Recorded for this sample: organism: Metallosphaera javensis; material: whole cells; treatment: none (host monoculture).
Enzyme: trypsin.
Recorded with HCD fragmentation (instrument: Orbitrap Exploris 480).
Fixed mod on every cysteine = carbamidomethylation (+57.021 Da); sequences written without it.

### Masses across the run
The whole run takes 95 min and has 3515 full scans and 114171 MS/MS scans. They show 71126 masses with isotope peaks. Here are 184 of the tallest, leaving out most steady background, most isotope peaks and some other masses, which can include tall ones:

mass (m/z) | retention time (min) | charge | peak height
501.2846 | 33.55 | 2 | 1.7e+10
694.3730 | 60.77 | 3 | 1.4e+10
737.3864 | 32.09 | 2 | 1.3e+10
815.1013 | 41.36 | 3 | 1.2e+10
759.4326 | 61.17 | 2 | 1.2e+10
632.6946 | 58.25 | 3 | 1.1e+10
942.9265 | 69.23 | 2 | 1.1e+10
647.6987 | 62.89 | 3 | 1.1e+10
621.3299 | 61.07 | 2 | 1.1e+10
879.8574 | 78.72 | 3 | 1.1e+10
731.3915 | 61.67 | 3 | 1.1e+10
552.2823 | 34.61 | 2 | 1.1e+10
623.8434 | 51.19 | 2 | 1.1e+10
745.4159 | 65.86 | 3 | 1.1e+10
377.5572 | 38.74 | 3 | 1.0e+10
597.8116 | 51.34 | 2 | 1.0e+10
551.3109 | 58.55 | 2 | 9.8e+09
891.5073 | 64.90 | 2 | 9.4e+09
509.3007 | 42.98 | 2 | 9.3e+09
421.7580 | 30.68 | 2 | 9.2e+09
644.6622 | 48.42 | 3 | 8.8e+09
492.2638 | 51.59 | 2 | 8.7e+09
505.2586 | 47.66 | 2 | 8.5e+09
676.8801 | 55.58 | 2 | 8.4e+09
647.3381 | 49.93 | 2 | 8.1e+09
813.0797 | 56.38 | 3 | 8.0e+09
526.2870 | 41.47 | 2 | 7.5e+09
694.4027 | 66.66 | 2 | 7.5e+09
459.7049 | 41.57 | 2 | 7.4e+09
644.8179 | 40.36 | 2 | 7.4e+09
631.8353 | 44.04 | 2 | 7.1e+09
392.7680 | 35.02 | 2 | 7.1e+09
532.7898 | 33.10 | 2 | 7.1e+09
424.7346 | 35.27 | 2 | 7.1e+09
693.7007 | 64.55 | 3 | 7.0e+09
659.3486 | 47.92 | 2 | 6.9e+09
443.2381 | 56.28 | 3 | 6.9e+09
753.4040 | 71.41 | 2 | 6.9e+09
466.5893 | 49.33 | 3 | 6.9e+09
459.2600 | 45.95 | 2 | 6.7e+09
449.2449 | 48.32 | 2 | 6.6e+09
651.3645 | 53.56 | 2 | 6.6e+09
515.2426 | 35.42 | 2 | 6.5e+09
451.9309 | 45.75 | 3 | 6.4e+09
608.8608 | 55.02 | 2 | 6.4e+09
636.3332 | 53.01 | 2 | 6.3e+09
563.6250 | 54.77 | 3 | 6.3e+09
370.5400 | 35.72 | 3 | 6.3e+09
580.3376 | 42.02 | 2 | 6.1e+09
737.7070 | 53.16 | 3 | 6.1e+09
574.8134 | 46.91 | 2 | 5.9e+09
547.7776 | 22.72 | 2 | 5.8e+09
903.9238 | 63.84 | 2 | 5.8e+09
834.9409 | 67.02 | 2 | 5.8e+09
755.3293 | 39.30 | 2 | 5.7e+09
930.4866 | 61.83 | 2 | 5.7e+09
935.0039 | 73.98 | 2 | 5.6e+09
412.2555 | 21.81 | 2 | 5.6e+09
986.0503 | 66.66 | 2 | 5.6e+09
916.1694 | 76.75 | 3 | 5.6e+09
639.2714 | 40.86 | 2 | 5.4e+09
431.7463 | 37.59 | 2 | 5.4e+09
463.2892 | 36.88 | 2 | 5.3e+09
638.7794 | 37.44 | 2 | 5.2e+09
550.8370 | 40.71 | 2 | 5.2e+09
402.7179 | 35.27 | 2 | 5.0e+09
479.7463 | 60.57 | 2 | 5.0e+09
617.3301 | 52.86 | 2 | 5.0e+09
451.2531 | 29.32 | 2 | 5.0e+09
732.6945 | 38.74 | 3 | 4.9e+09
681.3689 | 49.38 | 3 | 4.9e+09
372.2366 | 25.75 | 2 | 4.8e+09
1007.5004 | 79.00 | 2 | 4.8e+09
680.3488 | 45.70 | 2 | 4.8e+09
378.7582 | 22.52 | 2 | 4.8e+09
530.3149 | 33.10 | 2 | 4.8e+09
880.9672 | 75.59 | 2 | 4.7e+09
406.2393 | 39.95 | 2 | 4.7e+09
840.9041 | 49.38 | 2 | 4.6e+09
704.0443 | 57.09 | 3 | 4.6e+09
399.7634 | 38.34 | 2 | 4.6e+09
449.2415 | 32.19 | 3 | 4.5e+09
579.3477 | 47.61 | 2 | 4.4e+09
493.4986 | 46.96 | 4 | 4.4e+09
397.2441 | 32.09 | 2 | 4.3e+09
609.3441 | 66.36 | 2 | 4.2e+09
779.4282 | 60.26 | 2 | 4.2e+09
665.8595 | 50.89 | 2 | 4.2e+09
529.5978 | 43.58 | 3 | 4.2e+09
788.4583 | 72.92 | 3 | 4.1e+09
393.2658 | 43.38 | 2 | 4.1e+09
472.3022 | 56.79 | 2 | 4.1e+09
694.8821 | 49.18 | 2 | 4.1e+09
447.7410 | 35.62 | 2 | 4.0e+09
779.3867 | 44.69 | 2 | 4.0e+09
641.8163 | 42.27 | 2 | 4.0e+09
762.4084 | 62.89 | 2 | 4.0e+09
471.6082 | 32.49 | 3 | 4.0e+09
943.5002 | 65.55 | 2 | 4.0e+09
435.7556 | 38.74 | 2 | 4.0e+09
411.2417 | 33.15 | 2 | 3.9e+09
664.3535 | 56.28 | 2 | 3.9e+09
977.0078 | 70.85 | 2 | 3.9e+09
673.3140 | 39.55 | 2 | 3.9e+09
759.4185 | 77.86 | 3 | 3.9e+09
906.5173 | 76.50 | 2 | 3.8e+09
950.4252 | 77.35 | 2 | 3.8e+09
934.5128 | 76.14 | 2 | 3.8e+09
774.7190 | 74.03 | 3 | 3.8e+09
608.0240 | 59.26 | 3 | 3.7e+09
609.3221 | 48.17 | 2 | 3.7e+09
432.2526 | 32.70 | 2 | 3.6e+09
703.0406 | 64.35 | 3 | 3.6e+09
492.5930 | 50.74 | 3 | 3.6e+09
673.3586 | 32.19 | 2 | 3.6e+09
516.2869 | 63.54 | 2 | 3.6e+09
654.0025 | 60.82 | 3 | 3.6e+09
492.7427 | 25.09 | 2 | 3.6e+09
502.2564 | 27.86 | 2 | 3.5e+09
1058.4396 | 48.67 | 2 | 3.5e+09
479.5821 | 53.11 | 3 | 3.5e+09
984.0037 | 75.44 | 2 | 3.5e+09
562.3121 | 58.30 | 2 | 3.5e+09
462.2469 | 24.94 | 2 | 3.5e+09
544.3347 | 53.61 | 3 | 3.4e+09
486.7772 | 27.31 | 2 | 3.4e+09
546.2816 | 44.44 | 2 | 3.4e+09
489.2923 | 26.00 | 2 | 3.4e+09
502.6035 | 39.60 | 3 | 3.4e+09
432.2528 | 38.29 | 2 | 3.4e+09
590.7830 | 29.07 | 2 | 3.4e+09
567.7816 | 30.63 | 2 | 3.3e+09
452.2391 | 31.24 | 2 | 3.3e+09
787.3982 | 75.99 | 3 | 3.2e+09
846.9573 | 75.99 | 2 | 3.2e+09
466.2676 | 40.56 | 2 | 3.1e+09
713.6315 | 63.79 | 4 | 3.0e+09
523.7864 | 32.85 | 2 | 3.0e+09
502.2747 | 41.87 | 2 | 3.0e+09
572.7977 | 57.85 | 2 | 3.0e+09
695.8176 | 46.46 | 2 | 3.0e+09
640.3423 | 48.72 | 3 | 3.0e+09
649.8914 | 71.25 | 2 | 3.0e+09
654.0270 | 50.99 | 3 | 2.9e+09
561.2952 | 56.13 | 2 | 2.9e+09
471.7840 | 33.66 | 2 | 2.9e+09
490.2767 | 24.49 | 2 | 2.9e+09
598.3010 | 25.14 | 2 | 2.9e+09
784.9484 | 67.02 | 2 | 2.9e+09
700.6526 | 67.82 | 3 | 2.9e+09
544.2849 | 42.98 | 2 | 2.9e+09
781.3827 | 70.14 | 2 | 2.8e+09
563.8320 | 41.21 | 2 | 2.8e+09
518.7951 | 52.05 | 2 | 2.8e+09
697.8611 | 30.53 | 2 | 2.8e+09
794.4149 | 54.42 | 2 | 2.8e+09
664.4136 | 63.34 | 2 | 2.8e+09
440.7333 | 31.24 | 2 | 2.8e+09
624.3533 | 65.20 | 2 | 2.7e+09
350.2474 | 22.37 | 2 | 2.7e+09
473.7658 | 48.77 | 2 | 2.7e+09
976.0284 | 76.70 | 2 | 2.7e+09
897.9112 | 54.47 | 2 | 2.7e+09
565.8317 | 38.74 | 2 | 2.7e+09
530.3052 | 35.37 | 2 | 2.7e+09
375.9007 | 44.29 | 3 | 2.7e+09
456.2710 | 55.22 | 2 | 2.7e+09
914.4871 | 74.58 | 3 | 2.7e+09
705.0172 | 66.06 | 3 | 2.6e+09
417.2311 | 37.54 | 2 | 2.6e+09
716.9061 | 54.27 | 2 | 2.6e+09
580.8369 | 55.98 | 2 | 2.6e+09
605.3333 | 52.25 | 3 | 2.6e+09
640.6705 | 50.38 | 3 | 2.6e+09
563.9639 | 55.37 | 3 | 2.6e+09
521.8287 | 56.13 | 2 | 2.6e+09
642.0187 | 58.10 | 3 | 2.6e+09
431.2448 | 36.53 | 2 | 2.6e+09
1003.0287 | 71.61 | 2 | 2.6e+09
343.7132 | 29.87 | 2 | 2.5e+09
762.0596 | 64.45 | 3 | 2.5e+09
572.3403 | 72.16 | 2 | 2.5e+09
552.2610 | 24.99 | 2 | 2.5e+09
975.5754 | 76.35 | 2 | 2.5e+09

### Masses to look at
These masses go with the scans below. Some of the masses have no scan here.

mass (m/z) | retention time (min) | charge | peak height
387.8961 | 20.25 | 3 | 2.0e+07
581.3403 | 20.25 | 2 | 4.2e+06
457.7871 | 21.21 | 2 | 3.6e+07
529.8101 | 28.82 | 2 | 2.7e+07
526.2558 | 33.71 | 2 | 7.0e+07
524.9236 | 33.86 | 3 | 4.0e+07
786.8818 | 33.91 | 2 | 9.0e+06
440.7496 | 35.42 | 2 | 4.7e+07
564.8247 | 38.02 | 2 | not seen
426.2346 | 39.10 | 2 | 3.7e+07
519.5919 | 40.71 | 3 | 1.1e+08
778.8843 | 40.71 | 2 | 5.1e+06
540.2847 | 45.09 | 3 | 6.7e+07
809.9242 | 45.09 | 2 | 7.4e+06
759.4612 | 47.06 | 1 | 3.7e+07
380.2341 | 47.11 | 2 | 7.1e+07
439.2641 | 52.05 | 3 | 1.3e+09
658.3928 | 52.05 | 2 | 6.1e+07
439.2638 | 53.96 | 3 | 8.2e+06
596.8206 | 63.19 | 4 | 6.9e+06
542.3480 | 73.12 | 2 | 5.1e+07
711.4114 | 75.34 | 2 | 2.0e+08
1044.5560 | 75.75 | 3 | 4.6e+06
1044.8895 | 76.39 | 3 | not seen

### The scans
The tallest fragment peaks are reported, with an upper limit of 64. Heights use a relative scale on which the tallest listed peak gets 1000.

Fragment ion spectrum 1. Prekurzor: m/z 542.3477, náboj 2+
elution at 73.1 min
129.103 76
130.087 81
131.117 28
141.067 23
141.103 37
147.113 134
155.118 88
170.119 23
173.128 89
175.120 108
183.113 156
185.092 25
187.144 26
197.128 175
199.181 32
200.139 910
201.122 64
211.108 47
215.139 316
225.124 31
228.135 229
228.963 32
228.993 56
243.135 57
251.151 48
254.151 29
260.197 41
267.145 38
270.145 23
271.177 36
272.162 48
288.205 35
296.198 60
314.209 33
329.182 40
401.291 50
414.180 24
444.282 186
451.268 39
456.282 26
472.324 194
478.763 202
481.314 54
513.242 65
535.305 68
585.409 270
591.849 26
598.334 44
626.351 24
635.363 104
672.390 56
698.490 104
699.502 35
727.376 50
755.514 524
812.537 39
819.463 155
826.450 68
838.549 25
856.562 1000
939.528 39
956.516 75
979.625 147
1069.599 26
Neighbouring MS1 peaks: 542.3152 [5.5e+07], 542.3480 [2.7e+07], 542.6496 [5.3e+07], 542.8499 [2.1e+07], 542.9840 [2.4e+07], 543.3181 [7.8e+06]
Proposed peptide: NLTGLLAILR
Confidence in the match: good, 95%
Runners-up: NLTGILAILR (speculative, 5%)
Leucine and isoleucine cannot be told apart here.
Annotated peaks, taking the likeliest candidate: {"y8+": 856.56, "a2+": 200.14, "y7+": 755.51, "int. LT": 215.14, "y5+": 585.41, "b2+": 228.14, "y4+": 472.32, "int. LT-H2O": 197.13, "y1+": 175.12, "y6+": 698.49, "y3+": 401.29, "int. LTG": 272.16, "b2-NH3+": 211.11, "b3+": 329.18, "y2-NH3+": 271.18, "y2+": 288.21, "int. LTG-H2O": 254.15, "int. LT-CO": 187.14, "y8-H2O+": 838.55}

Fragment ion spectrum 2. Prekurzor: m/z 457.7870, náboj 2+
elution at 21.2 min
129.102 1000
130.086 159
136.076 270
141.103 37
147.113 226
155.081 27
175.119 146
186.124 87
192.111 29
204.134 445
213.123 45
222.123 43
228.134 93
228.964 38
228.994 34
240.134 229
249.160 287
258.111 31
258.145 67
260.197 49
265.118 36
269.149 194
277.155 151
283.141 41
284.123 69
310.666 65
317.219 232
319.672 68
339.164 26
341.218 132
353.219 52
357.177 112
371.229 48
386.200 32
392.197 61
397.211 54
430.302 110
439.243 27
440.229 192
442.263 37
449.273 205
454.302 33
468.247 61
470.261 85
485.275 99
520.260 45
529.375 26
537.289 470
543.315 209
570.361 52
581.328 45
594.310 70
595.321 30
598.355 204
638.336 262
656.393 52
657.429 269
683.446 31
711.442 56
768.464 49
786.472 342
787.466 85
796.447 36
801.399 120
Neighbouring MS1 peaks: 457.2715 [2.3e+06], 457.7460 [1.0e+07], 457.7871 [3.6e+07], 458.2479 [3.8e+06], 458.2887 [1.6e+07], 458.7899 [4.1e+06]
Proposed peptide: KEGAVIIGK
Confidence in the match: firm, 99%
Annotated peaks: {"y1-H2O+": 129.10, "y2+": 204.13, "y8+": 786.47, "y7+": 657.43, "y3+": 317.22, "b2-H2O+": 240.13, "y1+": 147.11, "precursor-NH3++": 449.27, "b6+": 598.36, "y1-NH3+": 130.09, "int. GAVI": 341.22, "int. EGAV": 357.18, "y4+": 430.30, "b5+": 485.28, "int. GAV": 228.13, "y2-H2O+": 186.12, "b2+": 258.15, "b5-NH3+": 468.25, "b7+": 711.44, "a6+": 570.36, "b8+": 768.46, "b6-NH3+": 581.33, "b4+": 386.20, "int. EGA": 258.11, "a7+": 683.45, "y5+": 529.38}

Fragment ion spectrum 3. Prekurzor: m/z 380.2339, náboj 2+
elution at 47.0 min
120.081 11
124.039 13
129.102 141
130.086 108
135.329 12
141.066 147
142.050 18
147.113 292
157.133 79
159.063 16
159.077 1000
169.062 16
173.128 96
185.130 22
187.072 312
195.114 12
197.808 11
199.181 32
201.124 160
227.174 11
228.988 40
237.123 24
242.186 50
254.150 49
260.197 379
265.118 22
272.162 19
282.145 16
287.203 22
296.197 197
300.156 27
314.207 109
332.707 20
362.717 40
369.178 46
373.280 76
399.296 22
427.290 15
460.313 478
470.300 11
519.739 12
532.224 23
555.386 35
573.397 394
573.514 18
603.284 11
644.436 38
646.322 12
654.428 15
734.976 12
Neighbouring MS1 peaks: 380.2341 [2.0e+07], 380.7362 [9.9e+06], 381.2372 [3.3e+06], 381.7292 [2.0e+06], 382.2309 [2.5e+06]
Proposed peptide: DALSILK
Confidence in the match: good, 95%
Annotated peaks: {"a2+": 159.08, "y4+": 460.31, "y5+": 573.40, "y2+": 260.20, "b2+": 187.07, "y1+": 147.11, "int. LS": 201.12, "y1-H2O+": 129.10, "y6-NH3++": 314.21, "y1-NH3+": 130.09, "int. LS-CO": 173.13, "int. AL-CO": 157.13, "y3+": 373.28, "y2-H2O+": 242.19, "b4-H2O+": 369.18, "y6+": 644.44, "y5-H2O+": 555.39, "int. IL-CO": 199.18, "b3+": 300.16, "int. AL": 185.13, "y5++": 287.20, "a3+": 272.16, "b3-H2O+": 282.15, "b2-H2O+": 169.06, "int. LSIL": 427.29, "int. IL": 227.17}

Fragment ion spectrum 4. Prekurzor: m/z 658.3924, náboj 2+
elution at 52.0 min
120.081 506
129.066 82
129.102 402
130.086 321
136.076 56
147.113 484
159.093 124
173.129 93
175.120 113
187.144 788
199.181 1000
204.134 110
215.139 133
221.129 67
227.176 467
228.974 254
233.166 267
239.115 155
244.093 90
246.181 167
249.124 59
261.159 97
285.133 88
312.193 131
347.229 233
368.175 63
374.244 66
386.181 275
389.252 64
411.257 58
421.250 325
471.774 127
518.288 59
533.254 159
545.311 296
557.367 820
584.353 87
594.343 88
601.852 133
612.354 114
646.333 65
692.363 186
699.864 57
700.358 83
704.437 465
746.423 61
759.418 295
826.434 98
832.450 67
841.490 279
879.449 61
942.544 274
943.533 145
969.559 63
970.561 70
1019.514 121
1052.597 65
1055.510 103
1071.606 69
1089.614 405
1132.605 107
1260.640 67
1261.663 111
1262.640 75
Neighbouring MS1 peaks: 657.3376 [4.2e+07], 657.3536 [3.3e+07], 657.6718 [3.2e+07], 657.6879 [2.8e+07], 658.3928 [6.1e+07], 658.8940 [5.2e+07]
Proposed peptide: IIFTHFPITVK
Confidence in the match: firm, 99%
Annotated peaks: {"a2+": 199.18, "y5+": 557.37, "int. IT-CO": 187.14, "imm. F": 120.08, "y1+": 147.11, "b2+": 227.18, "y6+": 704.44, "y9+": 1089.61, "y1-H2O+": 129.10, "y7++": 421.25, "y1-NH3+": 130.09, "y9++": 545.31, "b6+": 759.42, "y7+": 841.49, "int. FTH": 386.18, "y8+": 942.54, "int. IF-CO": 233.17, "y3+": 347.23, "y2+": 246.18, "int. FTHF": 533.25, "int. TH": 239.12, "int. IT": 215.14, "y10++": 601.85, "int. PIT": 312.19, "y8++": 471.77, "b5+": 612.35, "int. IF": 261.16, "b5-H2O+": 594.34, "int. HF": 285.13, "a5+": 584.35, "b8+ M+1": 970.56, "y9-H2O+": 1071.61, "int. FT-CO": 221.13, "b3+": 374.24, "b9-H2O+": 1052.60, "int. FTH-H2O": 368.18, "b8+": 969.56, "int. FT": 249.12}

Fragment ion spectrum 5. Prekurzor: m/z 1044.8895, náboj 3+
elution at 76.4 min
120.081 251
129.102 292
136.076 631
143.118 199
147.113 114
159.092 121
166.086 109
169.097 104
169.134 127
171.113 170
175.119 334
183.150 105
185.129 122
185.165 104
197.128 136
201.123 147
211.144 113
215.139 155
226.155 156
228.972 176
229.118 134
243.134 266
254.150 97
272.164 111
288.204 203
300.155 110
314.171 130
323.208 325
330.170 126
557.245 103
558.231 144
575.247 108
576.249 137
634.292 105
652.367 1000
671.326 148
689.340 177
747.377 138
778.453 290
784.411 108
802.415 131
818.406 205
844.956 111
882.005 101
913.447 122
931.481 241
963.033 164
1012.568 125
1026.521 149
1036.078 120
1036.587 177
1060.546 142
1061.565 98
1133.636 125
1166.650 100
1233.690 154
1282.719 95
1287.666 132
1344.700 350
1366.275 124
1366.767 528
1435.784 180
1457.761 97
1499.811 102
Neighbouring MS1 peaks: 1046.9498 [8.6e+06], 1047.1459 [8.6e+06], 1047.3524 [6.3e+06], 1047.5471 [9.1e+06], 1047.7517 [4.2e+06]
Proposed peptide: IEALSKPTIAMIN(deam)GYALGGGLELALACDIR via the M+1 peak
Confidence in the match: good, 90%
Annotated peaks: {"imm. Y": 136.08, "y13+": 1344.70, "y1+": 175.12, "b2+": 243.13, "y7+": 818.41, "y2+": 288.20, "a2+": 215.14, "y9+": 1060.55, "y6+": 747.38, "y12+": 1287.67, "b15++": 802.42, "b3+": 314.17, "int. GLE": 300.16, "y5+": 634.29, "y14+": 1457.76}

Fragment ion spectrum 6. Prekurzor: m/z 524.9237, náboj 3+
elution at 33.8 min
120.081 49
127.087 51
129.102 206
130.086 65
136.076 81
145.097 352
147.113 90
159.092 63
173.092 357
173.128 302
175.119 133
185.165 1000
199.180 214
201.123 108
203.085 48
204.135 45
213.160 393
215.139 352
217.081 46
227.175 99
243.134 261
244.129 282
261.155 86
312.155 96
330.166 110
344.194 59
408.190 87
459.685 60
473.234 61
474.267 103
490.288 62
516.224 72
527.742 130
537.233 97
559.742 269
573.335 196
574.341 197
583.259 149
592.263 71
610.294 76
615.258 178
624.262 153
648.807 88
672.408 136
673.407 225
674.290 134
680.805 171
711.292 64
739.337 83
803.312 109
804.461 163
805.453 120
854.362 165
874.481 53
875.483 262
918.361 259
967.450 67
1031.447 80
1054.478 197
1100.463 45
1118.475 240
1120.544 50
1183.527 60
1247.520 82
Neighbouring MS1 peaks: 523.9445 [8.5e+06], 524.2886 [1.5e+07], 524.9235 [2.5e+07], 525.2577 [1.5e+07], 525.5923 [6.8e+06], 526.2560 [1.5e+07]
Proposed peptide: VLLESLDEHEM(ox)GGK
Confidence in the match: firm, 99%
Annotated peaks: {"a2+": 185.17, "b2+": 213.16, "y3-NH3+": 244.13, "y10++": 559.74, "y8+": 918.36, "y10+": 1118.48, "y1-H2O+": 129.10, "y10-CH4SO+": 1054.48, "y11-H2O++": 615.26, "y12++": 680.81, "y8-CH4SO+": 854.36, "y11++": 624.26, "y6+": 674.29, "y10-CH4SO++": 527.74, "int. LES": 330.17, "y5+": 537.23, "int. LES-H2O": 312.16, "y1+": 147.11, "y12-CH4SO++": 648.81, "y4+": 408.19, "y3+": 261.16, "y7-CH4SO+": 739.34, "y11+": 1247.52, "y9+": 1031.45, "y6-CH4SO+": 610.29, "y9++": 516.22, "y11-CH4SO++": 592.26, "y9-CH4SO+": 967.45, "y1-NH3+": 130.09, "y5-CH4SO+": 473.23, "y8++": 459.69, "y11-CH4SO+": 1183.53, "y4-CH4SO+": 344.19, "y2+": 204.14, "y10-H2O+": 1100.46}

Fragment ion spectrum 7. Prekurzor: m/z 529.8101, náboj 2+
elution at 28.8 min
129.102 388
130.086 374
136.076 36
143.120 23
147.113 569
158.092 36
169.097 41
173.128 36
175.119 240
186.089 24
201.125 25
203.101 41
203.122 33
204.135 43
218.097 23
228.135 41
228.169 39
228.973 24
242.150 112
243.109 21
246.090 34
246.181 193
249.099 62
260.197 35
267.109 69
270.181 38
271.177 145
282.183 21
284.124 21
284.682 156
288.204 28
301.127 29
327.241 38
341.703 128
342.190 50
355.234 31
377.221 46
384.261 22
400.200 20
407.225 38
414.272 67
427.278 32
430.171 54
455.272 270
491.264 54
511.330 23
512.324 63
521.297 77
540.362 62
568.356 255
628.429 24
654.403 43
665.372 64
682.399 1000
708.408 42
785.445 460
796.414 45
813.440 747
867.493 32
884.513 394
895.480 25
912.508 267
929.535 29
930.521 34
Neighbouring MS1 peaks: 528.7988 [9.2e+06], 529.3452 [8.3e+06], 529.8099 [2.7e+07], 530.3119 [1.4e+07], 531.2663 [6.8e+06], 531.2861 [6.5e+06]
Proposed peptide: RANLINMVK
Confidence in the match: firm, 99%
Annotated peaks: {"b6+": 682.40, "b7+": 813.44, "y1+": 147.11, "a7+": 785.45, "a8+": 884.51, "y1-H2O+": 129.10, "y1-NH3+": 130.09, "b4+": 455.27, "b8+": 912.51, "b5+": 568.36, "y2+": 246.18, "b5++": 284.68, "b6++": 341.70, "precursor-NH3++": 521.30, "b6-NH3+": 665.37, "a5+": 540.36, "y4+": 491.26, "b3+": 342.19, "y3+": 377.22, "b7-NH3+": 796.41, "a6+": 654.40, "int. NL": 228.14, "y2-H2O+": 228.17, "b7++": 407.23, "int. NM": 246.09, "a4+": 427.28, "b8-NH3+": 895.48, "int. NM-CO": 218.10}

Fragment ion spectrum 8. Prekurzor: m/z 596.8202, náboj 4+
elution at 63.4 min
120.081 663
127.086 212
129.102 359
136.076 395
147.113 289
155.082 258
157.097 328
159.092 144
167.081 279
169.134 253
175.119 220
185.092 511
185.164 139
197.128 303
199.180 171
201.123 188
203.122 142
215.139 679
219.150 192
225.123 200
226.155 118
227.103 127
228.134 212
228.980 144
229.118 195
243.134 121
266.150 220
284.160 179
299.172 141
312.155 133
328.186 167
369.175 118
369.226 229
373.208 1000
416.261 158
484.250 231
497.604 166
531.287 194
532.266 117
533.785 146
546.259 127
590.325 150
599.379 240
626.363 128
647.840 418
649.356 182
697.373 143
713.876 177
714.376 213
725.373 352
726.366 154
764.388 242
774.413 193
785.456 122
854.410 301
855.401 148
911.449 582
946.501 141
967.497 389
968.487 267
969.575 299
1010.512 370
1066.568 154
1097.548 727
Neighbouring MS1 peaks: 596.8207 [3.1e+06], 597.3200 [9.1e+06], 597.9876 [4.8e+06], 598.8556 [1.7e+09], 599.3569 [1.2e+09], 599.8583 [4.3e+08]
Proposed peptide: no confident match

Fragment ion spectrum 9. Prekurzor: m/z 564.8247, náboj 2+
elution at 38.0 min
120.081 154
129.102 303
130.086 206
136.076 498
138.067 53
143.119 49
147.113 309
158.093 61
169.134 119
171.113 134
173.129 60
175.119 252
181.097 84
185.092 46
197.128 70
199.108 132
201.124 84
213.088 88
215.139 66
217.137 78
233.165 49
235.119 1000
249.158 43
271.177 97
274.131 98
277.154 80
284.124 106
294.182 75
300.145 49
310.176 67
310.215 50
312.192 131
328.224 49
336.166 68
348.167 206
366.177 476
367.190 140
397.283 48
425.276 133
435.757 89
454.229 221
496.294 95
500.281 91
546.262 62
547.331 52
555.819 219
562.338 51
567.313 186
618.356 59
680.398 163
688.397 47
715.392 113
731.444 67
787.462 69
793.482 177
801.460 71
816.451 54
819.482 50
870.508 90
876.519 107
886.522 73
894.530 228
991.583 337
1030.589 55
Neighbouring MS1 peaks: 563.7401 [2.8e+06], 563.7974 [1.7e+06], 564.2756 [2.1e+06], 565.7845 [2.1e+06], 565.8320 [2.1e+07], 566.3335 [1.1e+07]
Proposed peptide: HPTIIISGYK
Confidence in the match: firm, 99%
Annotated peaks: {"b2+": 235.12, "imm. Y": 136.08, "y9+": 991.58, "y1+": 147.11, "y1-H2O+": 129.10, "y8+": 894.53, "y4+": 454.23, "precursor-H2O++": 555.82, "y1-NH3+": 130.09, "y5+": 567.31, "y7+": 793.48, "y6+": 680.40, "int. PT-CO": 171.11, "int. PTII": 425.28, "int. PT": 199.11, "int. PTI": 312.19, "y8-H2O+": 876.52, "y9++": 496.29, "int. IS": 201.12, "int. PT-H2O": 181.10, "int. PTI-H2O": 294.18, "b8-H2O+": 801.46, "int. TI-H2O": 197.13, "b3+": 336.17, "y2+": 310.18, "int. TI": 215.14, "int. IS-CO": 173.13, "b5+": 562.34, "int. TII-H2O": 310.22, "int. TII": 328.22}

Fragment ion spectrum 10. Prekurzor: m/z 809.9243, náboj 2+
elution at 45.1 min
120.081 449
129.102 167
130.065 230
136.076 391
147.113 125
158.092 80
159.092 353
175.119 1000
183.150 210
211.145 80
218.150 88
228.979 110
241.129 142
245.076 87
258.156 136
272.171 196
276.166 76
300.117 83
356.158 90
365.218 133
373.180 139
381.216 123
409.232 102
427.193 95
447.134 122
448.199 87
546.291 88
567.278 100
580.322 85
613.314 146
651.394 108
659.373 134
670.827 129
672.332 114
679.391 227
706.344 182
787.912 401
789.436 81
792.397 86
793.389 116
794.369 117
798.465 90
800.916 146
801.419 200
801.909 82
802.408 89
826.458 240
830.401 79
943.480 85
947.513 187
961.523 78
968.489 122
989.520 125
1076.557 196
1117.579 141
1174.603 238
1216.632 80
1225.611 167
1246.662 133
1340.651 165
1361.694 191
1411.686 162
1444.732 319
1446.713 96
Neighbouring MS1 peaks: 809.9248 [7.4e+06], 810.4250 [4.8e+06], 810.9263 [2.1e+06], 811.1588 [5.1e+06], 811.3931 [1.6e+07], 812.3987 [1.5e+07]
Proposed peptide: TRDAVESAITTAIDR
Confidence in the match: firm, 99%
Annotated peaks: {"y1+": 175.12, "b14+": 1444.73, "precursor-NH3++": 801.42, "y10+": 1076.56, "y13+": 1361.69, "y9+": 947.51, "precursor-H2O++": 800.92, "b2-NH3+": 241.13, "b3+": 373.18, "b2+": 258.16, "y12+": 1246.66, "b6+": 672.33, "b4-NH3+": 427.19, "b3-NH3+": 356.16, "a8+": 802.41, "b9+": 943.48, "b12+": 1216.63, "y1-NH3+": 158.09, "b8+": 830.40}

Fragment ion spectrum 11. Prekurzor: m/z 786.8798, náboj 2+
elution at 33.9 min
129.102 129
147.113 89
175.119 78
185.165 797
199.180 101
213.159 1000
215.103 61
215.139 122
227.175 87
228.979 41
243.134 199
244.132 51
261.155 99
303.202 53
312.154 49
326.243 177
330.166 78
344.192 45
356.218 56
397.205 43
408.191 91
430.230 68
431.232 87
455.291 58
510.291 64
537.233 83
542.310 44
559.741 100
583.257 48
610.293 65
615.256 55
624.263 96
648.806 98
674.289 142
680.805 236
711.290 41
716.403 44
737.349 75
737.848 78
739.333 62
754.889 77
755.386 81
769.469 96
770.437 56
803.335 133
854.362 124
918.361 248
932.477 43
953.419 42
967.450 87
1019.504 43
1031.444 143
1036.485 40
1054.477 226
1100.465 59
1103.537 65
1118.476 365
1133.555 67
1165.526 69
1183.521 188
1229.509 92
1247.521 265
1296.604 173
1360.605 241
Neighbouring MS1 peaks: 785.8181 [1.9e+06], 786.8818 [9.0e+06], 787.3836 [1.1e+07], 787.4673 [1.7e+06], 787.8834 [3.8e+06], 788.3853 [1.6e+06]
Same neutral mass as scan 6, at another charge and at about the same time. Shared peaks include scan 6's y6+, y8+, y9+, y10+, y10++, y11+, y11++ and y12++.
Proposed peptide: VLLESLDEHEM(ox)GGK
Confidence in the match: firm, 99%
Annotated peaks: {"b2+": 213.16, "a2+": 185.17, "y10+": 1118.48, "y11+": 1247.52, "y8+": 918.36, "y12+": 1360.61, "y12++": 680.81, "y10-CH4SO+": 1054.48, "int. LE": 243.13, "y11-CH4SO+": 1183.52, "b3+": 326.24, "y12-CH4SO+": 1296.60, "y9+": 1031.44, "y6+": 674.29, "y7+": 803.34, "y1-H2O+": 129.10, "y8-CH4SO+": 854.36, "int. LE-CO": 215.14, "int. LL-CO": 199.18, "y10++": 559.74, "y3+": 261.16, "y12-CH4SO++": 648.81, "y11++": 624.26, "y11-H2O+": 1229.51, "y4+": 408.19, "y1+": 147.11, "int. LL": 227.18, "y9-CH4SO+": 967.45, "y5+": 537.23, "int. LES": 330.17, "y13++ M+1": 737.85, "y13++": 737.35, "y6-CH4SO+": 610.29, "y7-CH4SO+": 739.33, "y10-H2O+": 1100.47, "b4+": 455.29, "int. LLE": 356.22, "y11-H2O++": 615.26, "y3-NH3+": 244.13, "int. LES-H2O": 312.15, "y4-CH4SO+": 344.19}

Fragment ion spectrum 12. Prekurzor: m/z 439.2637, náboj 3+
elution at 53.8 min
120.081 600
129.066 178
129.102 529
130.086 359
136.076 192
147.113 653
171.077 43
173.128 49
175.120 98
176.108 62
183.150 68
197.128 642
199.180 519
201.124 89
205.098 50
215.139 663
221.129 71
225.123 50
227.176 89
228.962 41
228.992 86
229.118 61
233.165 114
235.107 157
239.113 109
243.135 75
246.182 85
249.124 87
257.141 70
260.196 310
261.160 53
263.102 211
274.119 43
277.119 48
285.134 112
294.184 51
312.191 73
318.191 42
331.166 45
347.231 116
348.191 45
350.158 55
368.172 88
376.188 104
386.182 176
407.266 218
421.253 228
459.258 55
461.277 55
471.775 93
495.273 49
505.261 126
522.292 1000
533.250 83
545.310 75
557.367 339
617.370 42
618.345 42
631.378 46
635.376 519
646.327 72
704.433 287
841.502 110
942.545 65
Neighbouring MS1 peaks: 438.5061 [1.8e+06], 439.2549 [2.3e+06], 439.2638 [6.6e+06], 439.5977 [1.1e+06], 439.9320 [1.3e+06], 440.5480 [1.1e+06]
The same neutral mass as scan 4, in a different charge state, but 2 min later. The peaks in common include scan 4's y3+, y5+, y6+, y7+, y7++, y8+, y8++ and y9++.
Proposed peptide: IIFTHFPITVK
Confidence in the match: firm, 99%
Annotated peaks: {"y1+": 147.11, "imm. F": 120.08, "y1-H2O+": 129.10, "a2+": 199.18, "y1-NH3+": 130.09, "y5+": 557.37, "y6+": 704.43, "y7++": 421.25, "int. FTH": 386.18, "y3+": 347.23, "y7+": 841.50, "y8++": 471.78, "b2+": 227.18, "int. FTH-H2O": 368.17, "y2+": 246.18, "int. FTHF": 533.25, "y9++": 545.31, "int. PIT": 312.19, "y8+": 942.55, "int. FPIT": 459.26, "int. PIT-H2O": 294.18, "int. HFPI": 495.27}

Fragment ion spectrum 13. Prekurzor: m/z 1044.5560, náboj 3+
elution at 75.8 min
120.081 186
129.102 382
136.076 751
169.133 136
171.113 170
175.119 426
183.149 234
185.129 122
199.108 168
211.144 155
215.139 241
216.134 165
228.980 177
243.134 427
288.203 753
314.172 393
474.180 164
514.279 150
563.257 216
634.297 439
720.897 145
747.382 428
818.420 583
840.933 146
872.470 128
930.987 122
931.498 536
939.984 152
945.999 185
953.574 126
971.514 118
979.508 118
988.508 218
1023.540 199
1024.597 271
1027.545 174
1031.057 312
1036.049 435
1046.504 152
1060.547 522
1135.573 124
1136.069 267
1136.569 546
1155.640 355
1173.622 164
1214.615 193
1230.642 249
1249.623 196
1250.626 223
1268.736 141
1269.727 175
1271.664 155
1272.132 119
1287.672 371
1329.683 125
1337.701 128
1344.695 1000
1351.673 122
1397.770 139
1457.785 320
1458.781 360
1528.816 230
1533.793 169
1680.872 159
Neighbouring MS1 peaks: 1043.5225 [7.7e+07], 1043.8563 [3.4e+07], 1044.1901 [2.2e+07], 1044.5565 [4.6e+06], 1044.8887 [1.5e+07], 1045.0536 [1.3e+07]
Proposed peptide: IEALSKPTIAMIN(deam)GYALGGGLELALACDIR
Confidence in the match: good, 85%
Annotated peaks: {"y13+": 1344.70, "y2+": 288.20, "imm. Y": 136.08, "y7+": 818.42, "y8+": 931.50, "y9+": 1060.55, "y5+": 634.30, "y6+": 747.38, "b2+": 243.13, "y1+": 175.12, "b3+": 314.17, "y12+": 1287.67, "y14+ M+1": 1458.78, "b11+": 1155.64, "y14+": 1457.79, "b10+": 1024.60, "y11+": 1230.64, "a2+": 215.14, "y15+": 1528.82, "y4+": 563.26, "b21-H2O++": 1027.55, "int. LG": 171.11, "int. PT": 199.11, "int. SK": 216.13, "y10+": 1173.62, "b5+": 514.28, "b14++": 720.90, "b12+": 1268.74, "b9+": 953.57, "int. AL": 185.13, "b20-NH3++": 971.51}

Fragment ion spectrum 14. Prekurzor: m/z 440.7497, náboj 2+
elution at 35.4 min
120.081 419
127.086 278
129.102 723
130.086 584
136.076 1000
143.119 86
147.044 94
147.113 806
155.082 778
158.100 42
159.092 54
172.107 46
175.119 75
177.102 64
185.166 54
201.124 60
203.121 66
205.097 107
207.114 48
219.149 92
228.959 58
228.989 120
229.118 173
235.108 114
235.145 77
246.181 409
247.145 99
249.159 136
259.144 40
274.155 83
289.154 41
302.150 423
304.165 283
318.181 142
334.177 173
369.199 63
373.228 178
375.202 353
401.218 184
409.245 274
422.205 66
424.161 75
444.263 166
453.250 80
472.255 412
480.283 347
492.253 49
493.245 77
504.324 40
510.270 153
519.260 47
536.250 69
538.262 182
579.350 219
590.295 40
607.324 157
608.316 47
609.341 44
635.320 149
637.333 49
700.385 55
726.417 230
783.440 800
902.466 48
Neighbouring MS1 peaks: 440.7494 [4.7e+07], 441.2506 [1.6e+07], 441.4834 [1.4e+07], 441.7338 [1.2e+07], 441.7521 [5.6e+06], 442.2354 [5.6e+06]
Proposed peptide: PGFVAYVK
Confidence in the match: firm, 99%
Annotated peaks: {"imm. Y": 136.08, "y1+": 147.11, "y7+": 783.44, "b2+": 155.08, "y1-H2O+": 129.10, "y1-NH3+": 130.09, "b3+": 302.15, "imm. F": 120.08, "b5+": 472.26, "y2+": 246.18, "int. GFVA": 375.20, "y4+": 480.28, "int. GFV": 304.17, "a2+": 127.09, "y3+": 409.25, "y6+": 726.42, "y5+": 579.35, "b4+": 401.22, "int. VAY": 334.18, "a5+": 444.26, "a6+": 607.32, "b6+": 635.32, "int. FVA": 318.18, "int. AY": 235.11, "int. GF": 205.10, "int. FV": 247.15, "int. FV-CO": 219.15, "a3+": 274.16, "int. GF-CO": 177.10, "int. AY-CO": 207.11}

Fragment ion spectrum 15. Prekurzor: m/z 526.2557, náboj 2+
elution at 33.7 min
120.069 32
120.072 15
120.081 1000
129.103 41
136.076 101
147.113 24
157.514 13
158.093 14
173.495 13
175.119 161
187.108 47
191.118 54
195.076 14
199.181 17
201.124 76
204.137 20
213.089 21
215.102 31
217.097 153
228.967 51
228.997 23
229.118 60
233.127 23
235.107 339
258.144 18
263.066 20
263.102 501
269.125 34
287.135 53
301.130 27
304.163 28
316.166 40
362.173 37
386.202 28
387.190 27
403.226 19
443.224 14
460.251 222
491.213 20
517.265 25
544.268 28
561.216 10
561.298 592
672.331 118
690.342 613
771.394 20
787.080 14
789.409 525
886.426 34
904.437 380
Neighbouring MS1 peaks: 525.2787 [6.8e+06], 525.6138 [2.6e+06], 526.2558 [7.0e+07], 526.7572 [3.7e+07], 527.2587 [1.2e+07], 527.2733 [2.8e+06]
Proposed peptide: FDVETGVER
Confidence in the match: firm, 99%
Annotated peaks: {"imm. F": 120.08, "y6+": 690.34, "y5+": 561.30, "y7+": 789.41, "b2+": 263.10, "y8+": 904.44, "a2+": 235.11, "y4+": 460.25, "y1+": 175.12, "y6-H2O+": 672.33, "int. VE-CO": 201.12, "int. VE": 229.12, "y2-NH3+": 287.14, "int. DV-CO": 187.11, "b3+": 362.17, "y8-H2O+": 886.43, "int. DV": 215.10, "y2+": 304.16, "y3-NH3+": 386.20, "y5-NH3+": 544.27, "int. VETG": 387.19, "b4+": 491.21, "y7-H2O+": 771.39, "y3+": 403.23, "int. TGV": 258.14, "y1-NH3+": 158.09, "y4-NH3+": 443.22}

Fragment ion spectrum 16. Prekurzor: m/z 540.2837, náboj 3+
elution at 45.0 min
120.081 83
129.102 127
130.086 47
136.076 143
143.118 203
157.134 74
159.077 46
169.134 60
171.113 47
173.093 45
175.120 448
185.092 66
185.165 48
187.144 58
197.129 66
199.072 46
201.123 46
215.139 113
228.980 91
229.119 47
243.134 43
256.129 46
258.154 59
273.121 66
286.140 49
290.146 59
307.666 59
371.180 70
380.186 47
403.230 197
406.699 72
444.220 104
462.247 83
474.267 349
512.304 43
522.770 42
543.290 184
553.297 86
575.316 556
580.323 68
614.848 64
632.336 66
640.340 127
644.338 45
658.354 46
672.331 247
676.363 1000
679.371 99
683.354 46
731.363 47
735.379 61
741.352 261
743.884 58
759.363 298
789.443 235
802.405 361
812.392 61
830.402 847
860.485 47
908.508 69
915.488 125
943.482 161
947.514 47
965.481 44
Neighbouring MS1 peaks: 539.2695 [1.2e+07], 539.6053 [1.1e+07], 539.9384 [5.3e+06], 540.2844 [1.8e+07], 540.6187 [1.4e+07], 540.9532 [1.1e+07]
The same neutral mass as scan 10, in a different charge state and at about the same time. Recurring here: scan 10's b2+, b6+, b8+, b9+, y1+ and y9+.
Proposed peptide: TRDAVESAITTAIDR
Confidence in the match: firm, 99%
Annotated peaks: {"y6+": 676.36, "b8+": 830.40, "y5+": 575.32, "y1+": 175.12, "a8+": 802.41, "y4+": 474.27, "b7+": 759.36, "b7-H2O+": 741.35, "b6+": 672.33, "y7+": 789.44, "int. AV-CO": 143.12, "y3+": 403.23, "b5+": 543.29, "b9+": 943.48, "a9+": 915.49, "int. IT": 215.14, "b4+": 444.22, "b8-H2O++": 406.70, "b7-H2O++": 371.18, "int. IT-H2O": 197.13, "y2-NH3+": 273.12, "b8-H2O+": 812.39, "b2+": 258.15, "y2+": 290.15, "int. IT-CO": 187.14, "int. DAV": 286.14, "a7+": 731.36, "y8+": 860.49, "int. VE": 229.12, "b7++": 380.19, "int. AV": 171.11, "y9+": 947.51, "int. VE-CO": 201.12, "y6-H2O+": 658.35, "int. SA": 159.08, "int. TA": 173.09, "a6+": 644.34, "b10++": 522.77}

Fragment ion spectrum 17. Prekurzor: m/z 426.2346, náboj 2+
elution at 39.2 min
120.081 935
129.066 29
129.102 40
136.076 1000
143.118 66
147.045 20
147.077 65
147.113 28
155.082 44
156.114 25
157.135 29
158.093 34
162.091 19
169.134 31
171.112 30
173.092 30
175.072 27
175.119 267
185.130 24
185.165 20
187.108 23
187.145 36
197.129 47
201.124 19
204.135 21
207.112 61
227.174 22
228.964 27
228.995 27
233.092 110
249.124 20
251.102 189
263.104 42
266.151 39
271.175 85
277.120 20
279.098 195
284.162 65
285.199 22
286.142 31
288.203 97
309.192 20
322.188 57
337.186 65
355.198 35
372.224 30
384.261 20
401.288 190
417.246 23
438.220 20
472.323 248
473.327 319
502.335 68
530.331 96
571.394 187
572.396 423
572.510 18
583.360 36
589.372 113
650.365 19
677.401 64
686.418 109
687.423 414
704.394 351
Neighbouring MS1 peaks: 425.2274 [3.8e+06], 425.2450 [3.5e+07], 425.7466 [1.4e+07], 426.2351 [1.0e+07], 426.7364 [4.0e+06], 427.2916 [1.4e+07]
Proposed peptide: SSFEILR
Confidence in the match: fair, 75%
Annotated peaks: {"imm. F": 120.08, "y1+": 175.12, "y3+": 401.29, "y2+": 288.20, "y4+": 530.33, "y2-NH3+": 271.18, "a2+": 147.08, "y5+": 677.40, "y1-NH3+": 158.09, "b2+": 175.07, "y3-NH3+": 384.26}

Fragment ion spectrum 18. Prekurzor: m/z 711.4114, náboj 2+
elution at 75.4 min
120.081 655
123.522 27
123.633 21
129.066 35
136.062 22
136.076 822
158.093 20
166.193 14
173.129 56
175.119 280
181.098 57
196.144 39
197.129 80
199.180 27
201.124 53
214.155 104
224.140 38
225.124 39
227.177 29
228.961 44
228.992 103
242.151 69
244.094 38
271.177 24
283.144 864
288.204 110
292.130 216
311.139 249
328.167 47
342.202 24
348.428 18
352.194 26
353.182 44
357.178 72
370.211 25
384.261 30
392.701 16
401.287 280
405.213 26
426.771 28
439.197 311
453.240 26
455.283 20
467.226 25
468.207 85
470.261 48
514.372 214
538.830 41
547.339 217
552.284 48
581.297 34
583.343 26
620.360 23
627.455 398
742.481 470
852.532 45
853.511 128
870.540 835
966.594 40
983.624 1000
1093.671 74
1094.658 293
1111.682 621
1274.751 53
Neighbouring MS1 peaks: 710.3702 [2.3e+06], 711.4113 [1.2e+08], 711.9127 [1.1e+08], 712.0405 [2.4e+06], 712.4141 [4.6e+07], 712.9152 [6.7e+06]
Proposed peptide: FYQLQDLILLR
Confidence in the match: firm, 99%
Annotated peaks: {"y8+": 983.62, "a2+": 283.14, "y7+": 870.54, "imm. Y": 136.08, "imm. F": 120.08, "y9+": 1111.68, "y6+": 742.48, "y5+": 627.46, "b3+": 439.20, "y9-NH3+": 1094.66, "y1+": 175.12, "y3+": 401.29, "b2+": 311.14, "y9-H2O++": 547.34, "int. YQ": 292.13, "y4+": 514.37, "y7-NH3+": 853.51, "y2+": 288.20, "int. QL-CO": 214.16, "y9-H2O+": 1093.67, "int. LQD": 357.18, "int. QL": 242.15, "y10+": 1274.75, "b4+": 552.28, "int. LQDL": 470.26, "y7-H2O+": 852.53, "y8-NH3+": 966.59, "int. QD": 244.09, "y3-NH3+": 384.26, "int. LI": 227.18, "y7-H2O++": 426.77, "int. LI-CO": 199.18, "int. YQL": 405.21, "int. QLQ": 370.21, "y2-NH3+": 271.18, "int. DLI": 342.20, "int. DLIL": 455.28, "y1-NH3+": 158.09}

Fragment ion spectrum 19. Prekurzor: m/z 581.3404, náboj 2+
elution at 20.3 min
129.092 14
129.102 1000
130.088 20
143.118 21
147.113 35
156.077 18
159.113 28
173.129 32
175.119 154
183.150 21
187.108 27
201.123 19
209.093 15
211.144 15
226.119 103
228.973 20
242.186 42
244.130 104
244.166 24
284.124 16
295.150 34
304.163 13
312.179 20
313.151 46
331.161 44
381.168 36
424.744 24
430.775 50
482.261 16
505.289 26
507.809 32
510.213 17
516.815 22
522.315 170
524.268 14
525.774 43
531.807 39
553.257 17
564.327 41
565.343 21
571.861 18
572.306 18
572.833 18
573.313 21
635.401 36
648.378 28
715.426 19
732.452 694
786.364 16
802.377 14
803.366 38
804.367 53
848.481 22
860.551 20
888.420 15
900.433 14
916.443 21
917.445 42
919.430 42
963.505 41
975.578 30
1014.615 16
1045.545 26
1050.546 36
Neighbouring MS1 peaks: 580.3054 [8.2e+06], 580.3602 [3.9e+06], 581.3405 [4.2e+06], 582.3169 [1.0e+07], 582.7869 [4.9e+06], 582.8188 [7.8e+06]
Proposed peptide: VSDKPIPLHR
Confidence in the match: firm, 99%
Annotated peaks: {"y6+": 732.45, "y4+": 522.32, "y1+": 175.12, "y7++": 430.78, "int. SDK-H2O": 313.15, "int. SDK": 331.16, "y9++": 531.81, "y5+": 635.40, "y2-NH3+": 295.15, "y8+": 975.58, "a2+": 159.11, "b2+": 187.11, "y4-NH3+": 505.29, "y7+": 860.55, "y2+": 312.18, "y6-NH3+": 715.43, "precursor-NH3++": 572.83, "b3-H2O+": 284.12}

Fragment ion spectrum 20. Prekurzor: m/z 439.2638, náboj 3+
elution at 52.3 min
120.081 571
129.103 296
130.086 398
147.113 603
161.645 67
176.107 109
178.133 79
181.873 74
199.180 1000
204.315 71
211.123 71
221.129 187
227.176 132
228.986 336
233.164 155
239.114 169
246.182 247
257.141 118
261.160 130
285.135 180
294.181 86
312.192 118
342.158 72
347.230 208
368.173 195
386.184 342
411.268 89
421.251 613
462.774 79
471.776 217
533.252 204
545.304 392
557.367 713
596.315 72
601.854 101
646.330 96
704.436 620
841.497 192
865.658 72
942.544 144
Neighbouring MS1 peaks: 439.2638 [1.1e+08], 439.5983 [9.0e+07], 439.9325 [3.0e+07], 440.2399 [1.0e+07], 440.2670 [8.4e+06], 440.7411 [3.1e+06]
Same precursor as scan 12. The peaks in common include scan 12's y3+, y5+, y6+, y7+, y7++, y8+, y8++ and y9++.
Proposed peptide: IIFTHFPITVK
Confidence in the match: firm, 99%
Annotated peaks: {"a2+": 199.18, "y5+": 557.37, "y6+": 704.44, "y7++": 421.25, "y1+": 147.11, "imm. F": 120.08, "y1-NH3+": 130.09, "y9++": 545.30, "int. FTH": 386.18, "y1-H2O+": 129.10, "y2+": 246.18, "y8++": 471.78, "y3+": 347.23, "int. FTHF": 533.25, "int. FTH-H2O": 368.17, "y7+": 841.50, "int. HF": 285.14, "int. TH": 239.11, "int. IF-CO": 233.16, "y8+": 942.54, "b2+": 227.18, "int. IF": 261.16, "int. PIT": 312.19, "int. HF-CO": 257.14, "y10++": 601.85, "int. PIT-H2O": 294.18, "y8-H2O++": 462.77}

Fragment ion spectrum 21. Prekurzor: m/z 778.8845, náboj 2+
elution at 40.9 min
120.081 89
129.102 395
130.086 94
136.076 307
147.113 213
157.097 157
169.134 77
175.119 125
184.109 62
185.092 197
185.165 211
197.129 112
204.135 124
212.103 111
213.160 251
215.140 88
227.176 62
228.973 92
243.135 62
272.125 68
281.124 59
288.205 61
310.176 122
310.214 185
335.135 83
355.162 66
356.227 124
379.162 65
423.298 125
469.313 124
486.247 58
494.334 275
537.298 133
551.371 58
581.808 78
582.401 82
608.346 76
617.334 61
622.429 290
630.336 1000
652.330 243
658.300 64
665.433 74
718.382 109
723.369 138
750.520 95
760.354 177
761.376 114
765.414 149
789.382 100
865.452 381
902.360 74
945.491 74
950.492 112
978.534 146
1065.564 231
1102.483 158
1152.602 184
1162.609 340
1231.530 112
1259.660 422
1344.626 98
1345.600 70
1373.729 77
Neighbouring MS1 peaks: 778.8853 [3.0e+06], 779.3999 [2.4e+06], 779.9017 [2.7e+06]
Against scan 11, the neutral mass is about 15.99 Da lighter. The peaks in common include scan 11's b2+ and y1+. Shifted by that mass: scan 11's y6+ to 658.30, y8+ to 902.36, y10+ to 1102.48, y11+ to 1231.53, y12+ to 1344.63.
Proposed peptide: VLLESLDEHEMGGK
Confidence in the match: good, 90%
Annotated peaks: {"y1-H2O+": 129.10, "b2+": 213.16, "y1+": 147.11, "a2+": 185.17, "y10+": 1102.48, "y2+": 204.14, "y11+": 1231.53, "y12+": 1344.63, "y1-NH3+": 130.09, "y8+": 902.36, "y6+": 658.30}

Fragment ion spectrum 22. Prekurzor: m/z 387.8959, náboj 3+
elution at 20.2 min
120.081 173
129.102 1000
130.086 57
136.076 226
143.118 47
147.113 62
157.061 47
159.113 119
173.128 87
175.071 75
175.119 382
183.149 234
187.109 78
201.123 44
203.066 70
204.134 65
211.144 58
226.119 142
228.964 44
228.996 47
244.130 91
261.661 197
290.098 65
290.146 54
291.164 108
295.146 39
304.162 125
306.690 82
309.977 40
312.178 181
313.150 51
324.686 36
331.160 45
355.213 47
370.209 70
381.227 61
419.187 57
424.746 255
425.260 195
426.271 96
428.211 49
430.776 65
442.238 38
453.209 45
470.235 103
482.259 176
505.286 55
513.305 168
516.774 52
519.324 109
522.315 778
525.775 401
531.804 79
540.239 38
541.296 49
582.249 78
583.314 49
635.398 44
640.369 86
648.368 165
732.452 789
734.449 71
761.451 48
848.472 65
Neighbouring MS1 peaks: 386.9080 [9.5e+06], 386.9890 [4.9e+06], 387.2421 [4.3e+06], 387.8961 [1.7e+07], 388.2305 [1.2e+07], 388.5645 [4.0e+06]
Same neutral mass as scan 19, in a different charge state and at about the same time. The peaks in common include scan 19's b2+, y1+, y2+, y4+, y5+, y6+, y7++ and y9++.
Proposed peptide: VSDKPIPLHR
Confidence in the match: firm, 99%
Annotated peaks: {"y6+": 732.45, "y4+": 522.32, "y1+": 175.12, "y4++": 261.66, "y3+": 425.26, "y2+": 312.18, "a2+": 159.11, "b6+": 640.37, "y9++": 531.80, "b2+": 187.11, "y7++": 430.78, "y4-NH3+": 505.29, "int. SDK-H2O": 313.15, "int. SDKP": 428.21, "int. SDK": 331.16, "y5+": 635.40}

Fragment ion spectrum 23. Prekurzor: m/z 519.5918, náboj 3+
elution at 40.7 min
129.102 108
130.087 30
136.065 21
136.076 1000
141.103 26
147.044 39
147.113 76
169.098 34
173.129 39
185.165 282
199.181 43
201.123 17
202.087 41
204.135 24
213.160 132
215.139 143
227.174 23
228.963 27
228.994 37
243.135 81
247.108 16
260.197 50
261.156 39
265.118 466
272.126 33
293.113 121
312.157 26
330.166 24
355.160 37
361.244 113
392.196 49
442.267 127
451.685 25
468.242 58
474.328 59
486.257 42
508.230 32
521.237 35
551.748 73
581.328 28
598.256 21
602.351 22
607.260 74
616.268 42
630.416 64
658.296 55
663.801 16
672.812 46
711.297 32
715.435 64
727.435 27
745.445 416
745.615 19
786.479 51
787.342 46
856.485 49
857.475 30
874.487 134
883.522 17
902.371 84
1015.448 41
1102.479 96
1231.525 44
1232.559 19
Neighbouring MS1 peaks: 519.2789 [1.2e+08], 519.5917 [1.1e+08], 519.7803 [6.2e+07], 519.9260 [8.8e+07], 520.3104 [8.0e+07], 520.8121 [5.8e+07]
The same neutral mass as scan 21, at another charge and at about the same time. The peaks in common include that scan's b2+, y1+, y2+, y6+, y8+, y10+ and y11+.
Proposed peptide: VLLESLDEHEMGGK
Confidence in the match: firm, 99%
Annotated peaks: {"a2+": 185.17, "b2+": 213.16, "y1-H2O+": 129.10, "y10+": 1102.48, "y8+": 902.37, "y1+": 147.11, "y11-H2O++": 607.26, "y10++": 551.75, "y6+": 658.30, "y4+": 392.20, "y12++": 672.81, "y7+": 787.34, "y11+": 1231.53, "y11++": 616.27, "y9+": 1015.45, "y3+": 261.16, "y5+": 521.24, "y9++": 508.23, "y1-NH3+": 130.09, "int. LES-H2O": 312.16, "y8++": 451.69, "int. LES": 330.17, "y2+": 204.14, "y12-H2O++": 663.80}

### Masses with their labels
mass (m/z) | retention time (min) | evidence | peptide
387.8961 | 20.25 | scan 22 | VSDKPIPLHR
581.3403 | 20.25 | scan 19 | VSDKPIPLHR
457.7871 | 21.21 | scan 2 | KEGAVIIGK
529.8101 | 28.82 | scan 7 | RANLINMVK
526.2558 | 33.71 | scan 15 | FDVETGVER
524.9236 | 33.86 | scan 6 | VLLESLDEHEM(ox)GGK
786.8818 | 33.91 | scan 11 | VLLESLDEHEM(ox)GGK
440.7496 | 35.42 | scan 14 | PGFVAYVK
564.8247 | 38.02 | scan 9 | HPTIIISGYK
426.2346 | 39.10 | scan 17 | SSFEILR (uncertain)
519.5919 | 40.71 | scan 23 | VLLESLDEHEMGGK
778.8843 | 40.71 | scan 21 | VLLESLDEHEMGGK
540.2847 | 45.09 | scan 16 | TRDAVESAITTAIDR
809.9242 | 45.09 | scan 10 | TRDAVESAITTAIDR
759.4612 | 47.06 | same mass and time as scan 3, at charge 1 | DALSILK
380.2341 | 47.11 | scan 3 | DALSILK
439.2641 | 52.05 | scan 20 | IIFTHFPITVK
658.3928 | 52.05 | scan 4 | IIFTHFPITVK
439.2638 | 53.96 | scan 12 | IIFTHFPITVK
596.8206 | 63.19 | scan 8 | unassigned
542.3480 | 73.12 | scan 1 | NLTGLLAILR
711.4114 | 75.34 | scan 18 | FYQLQDLILLR
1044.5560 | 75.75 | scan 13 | IEALSKPTIAMIN(deam)GYALGGGLELALACDIR
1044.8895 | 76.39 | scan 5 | IEALSKPTIAMIN(deam)GYALGGGLELALACDIR via the M+1 peak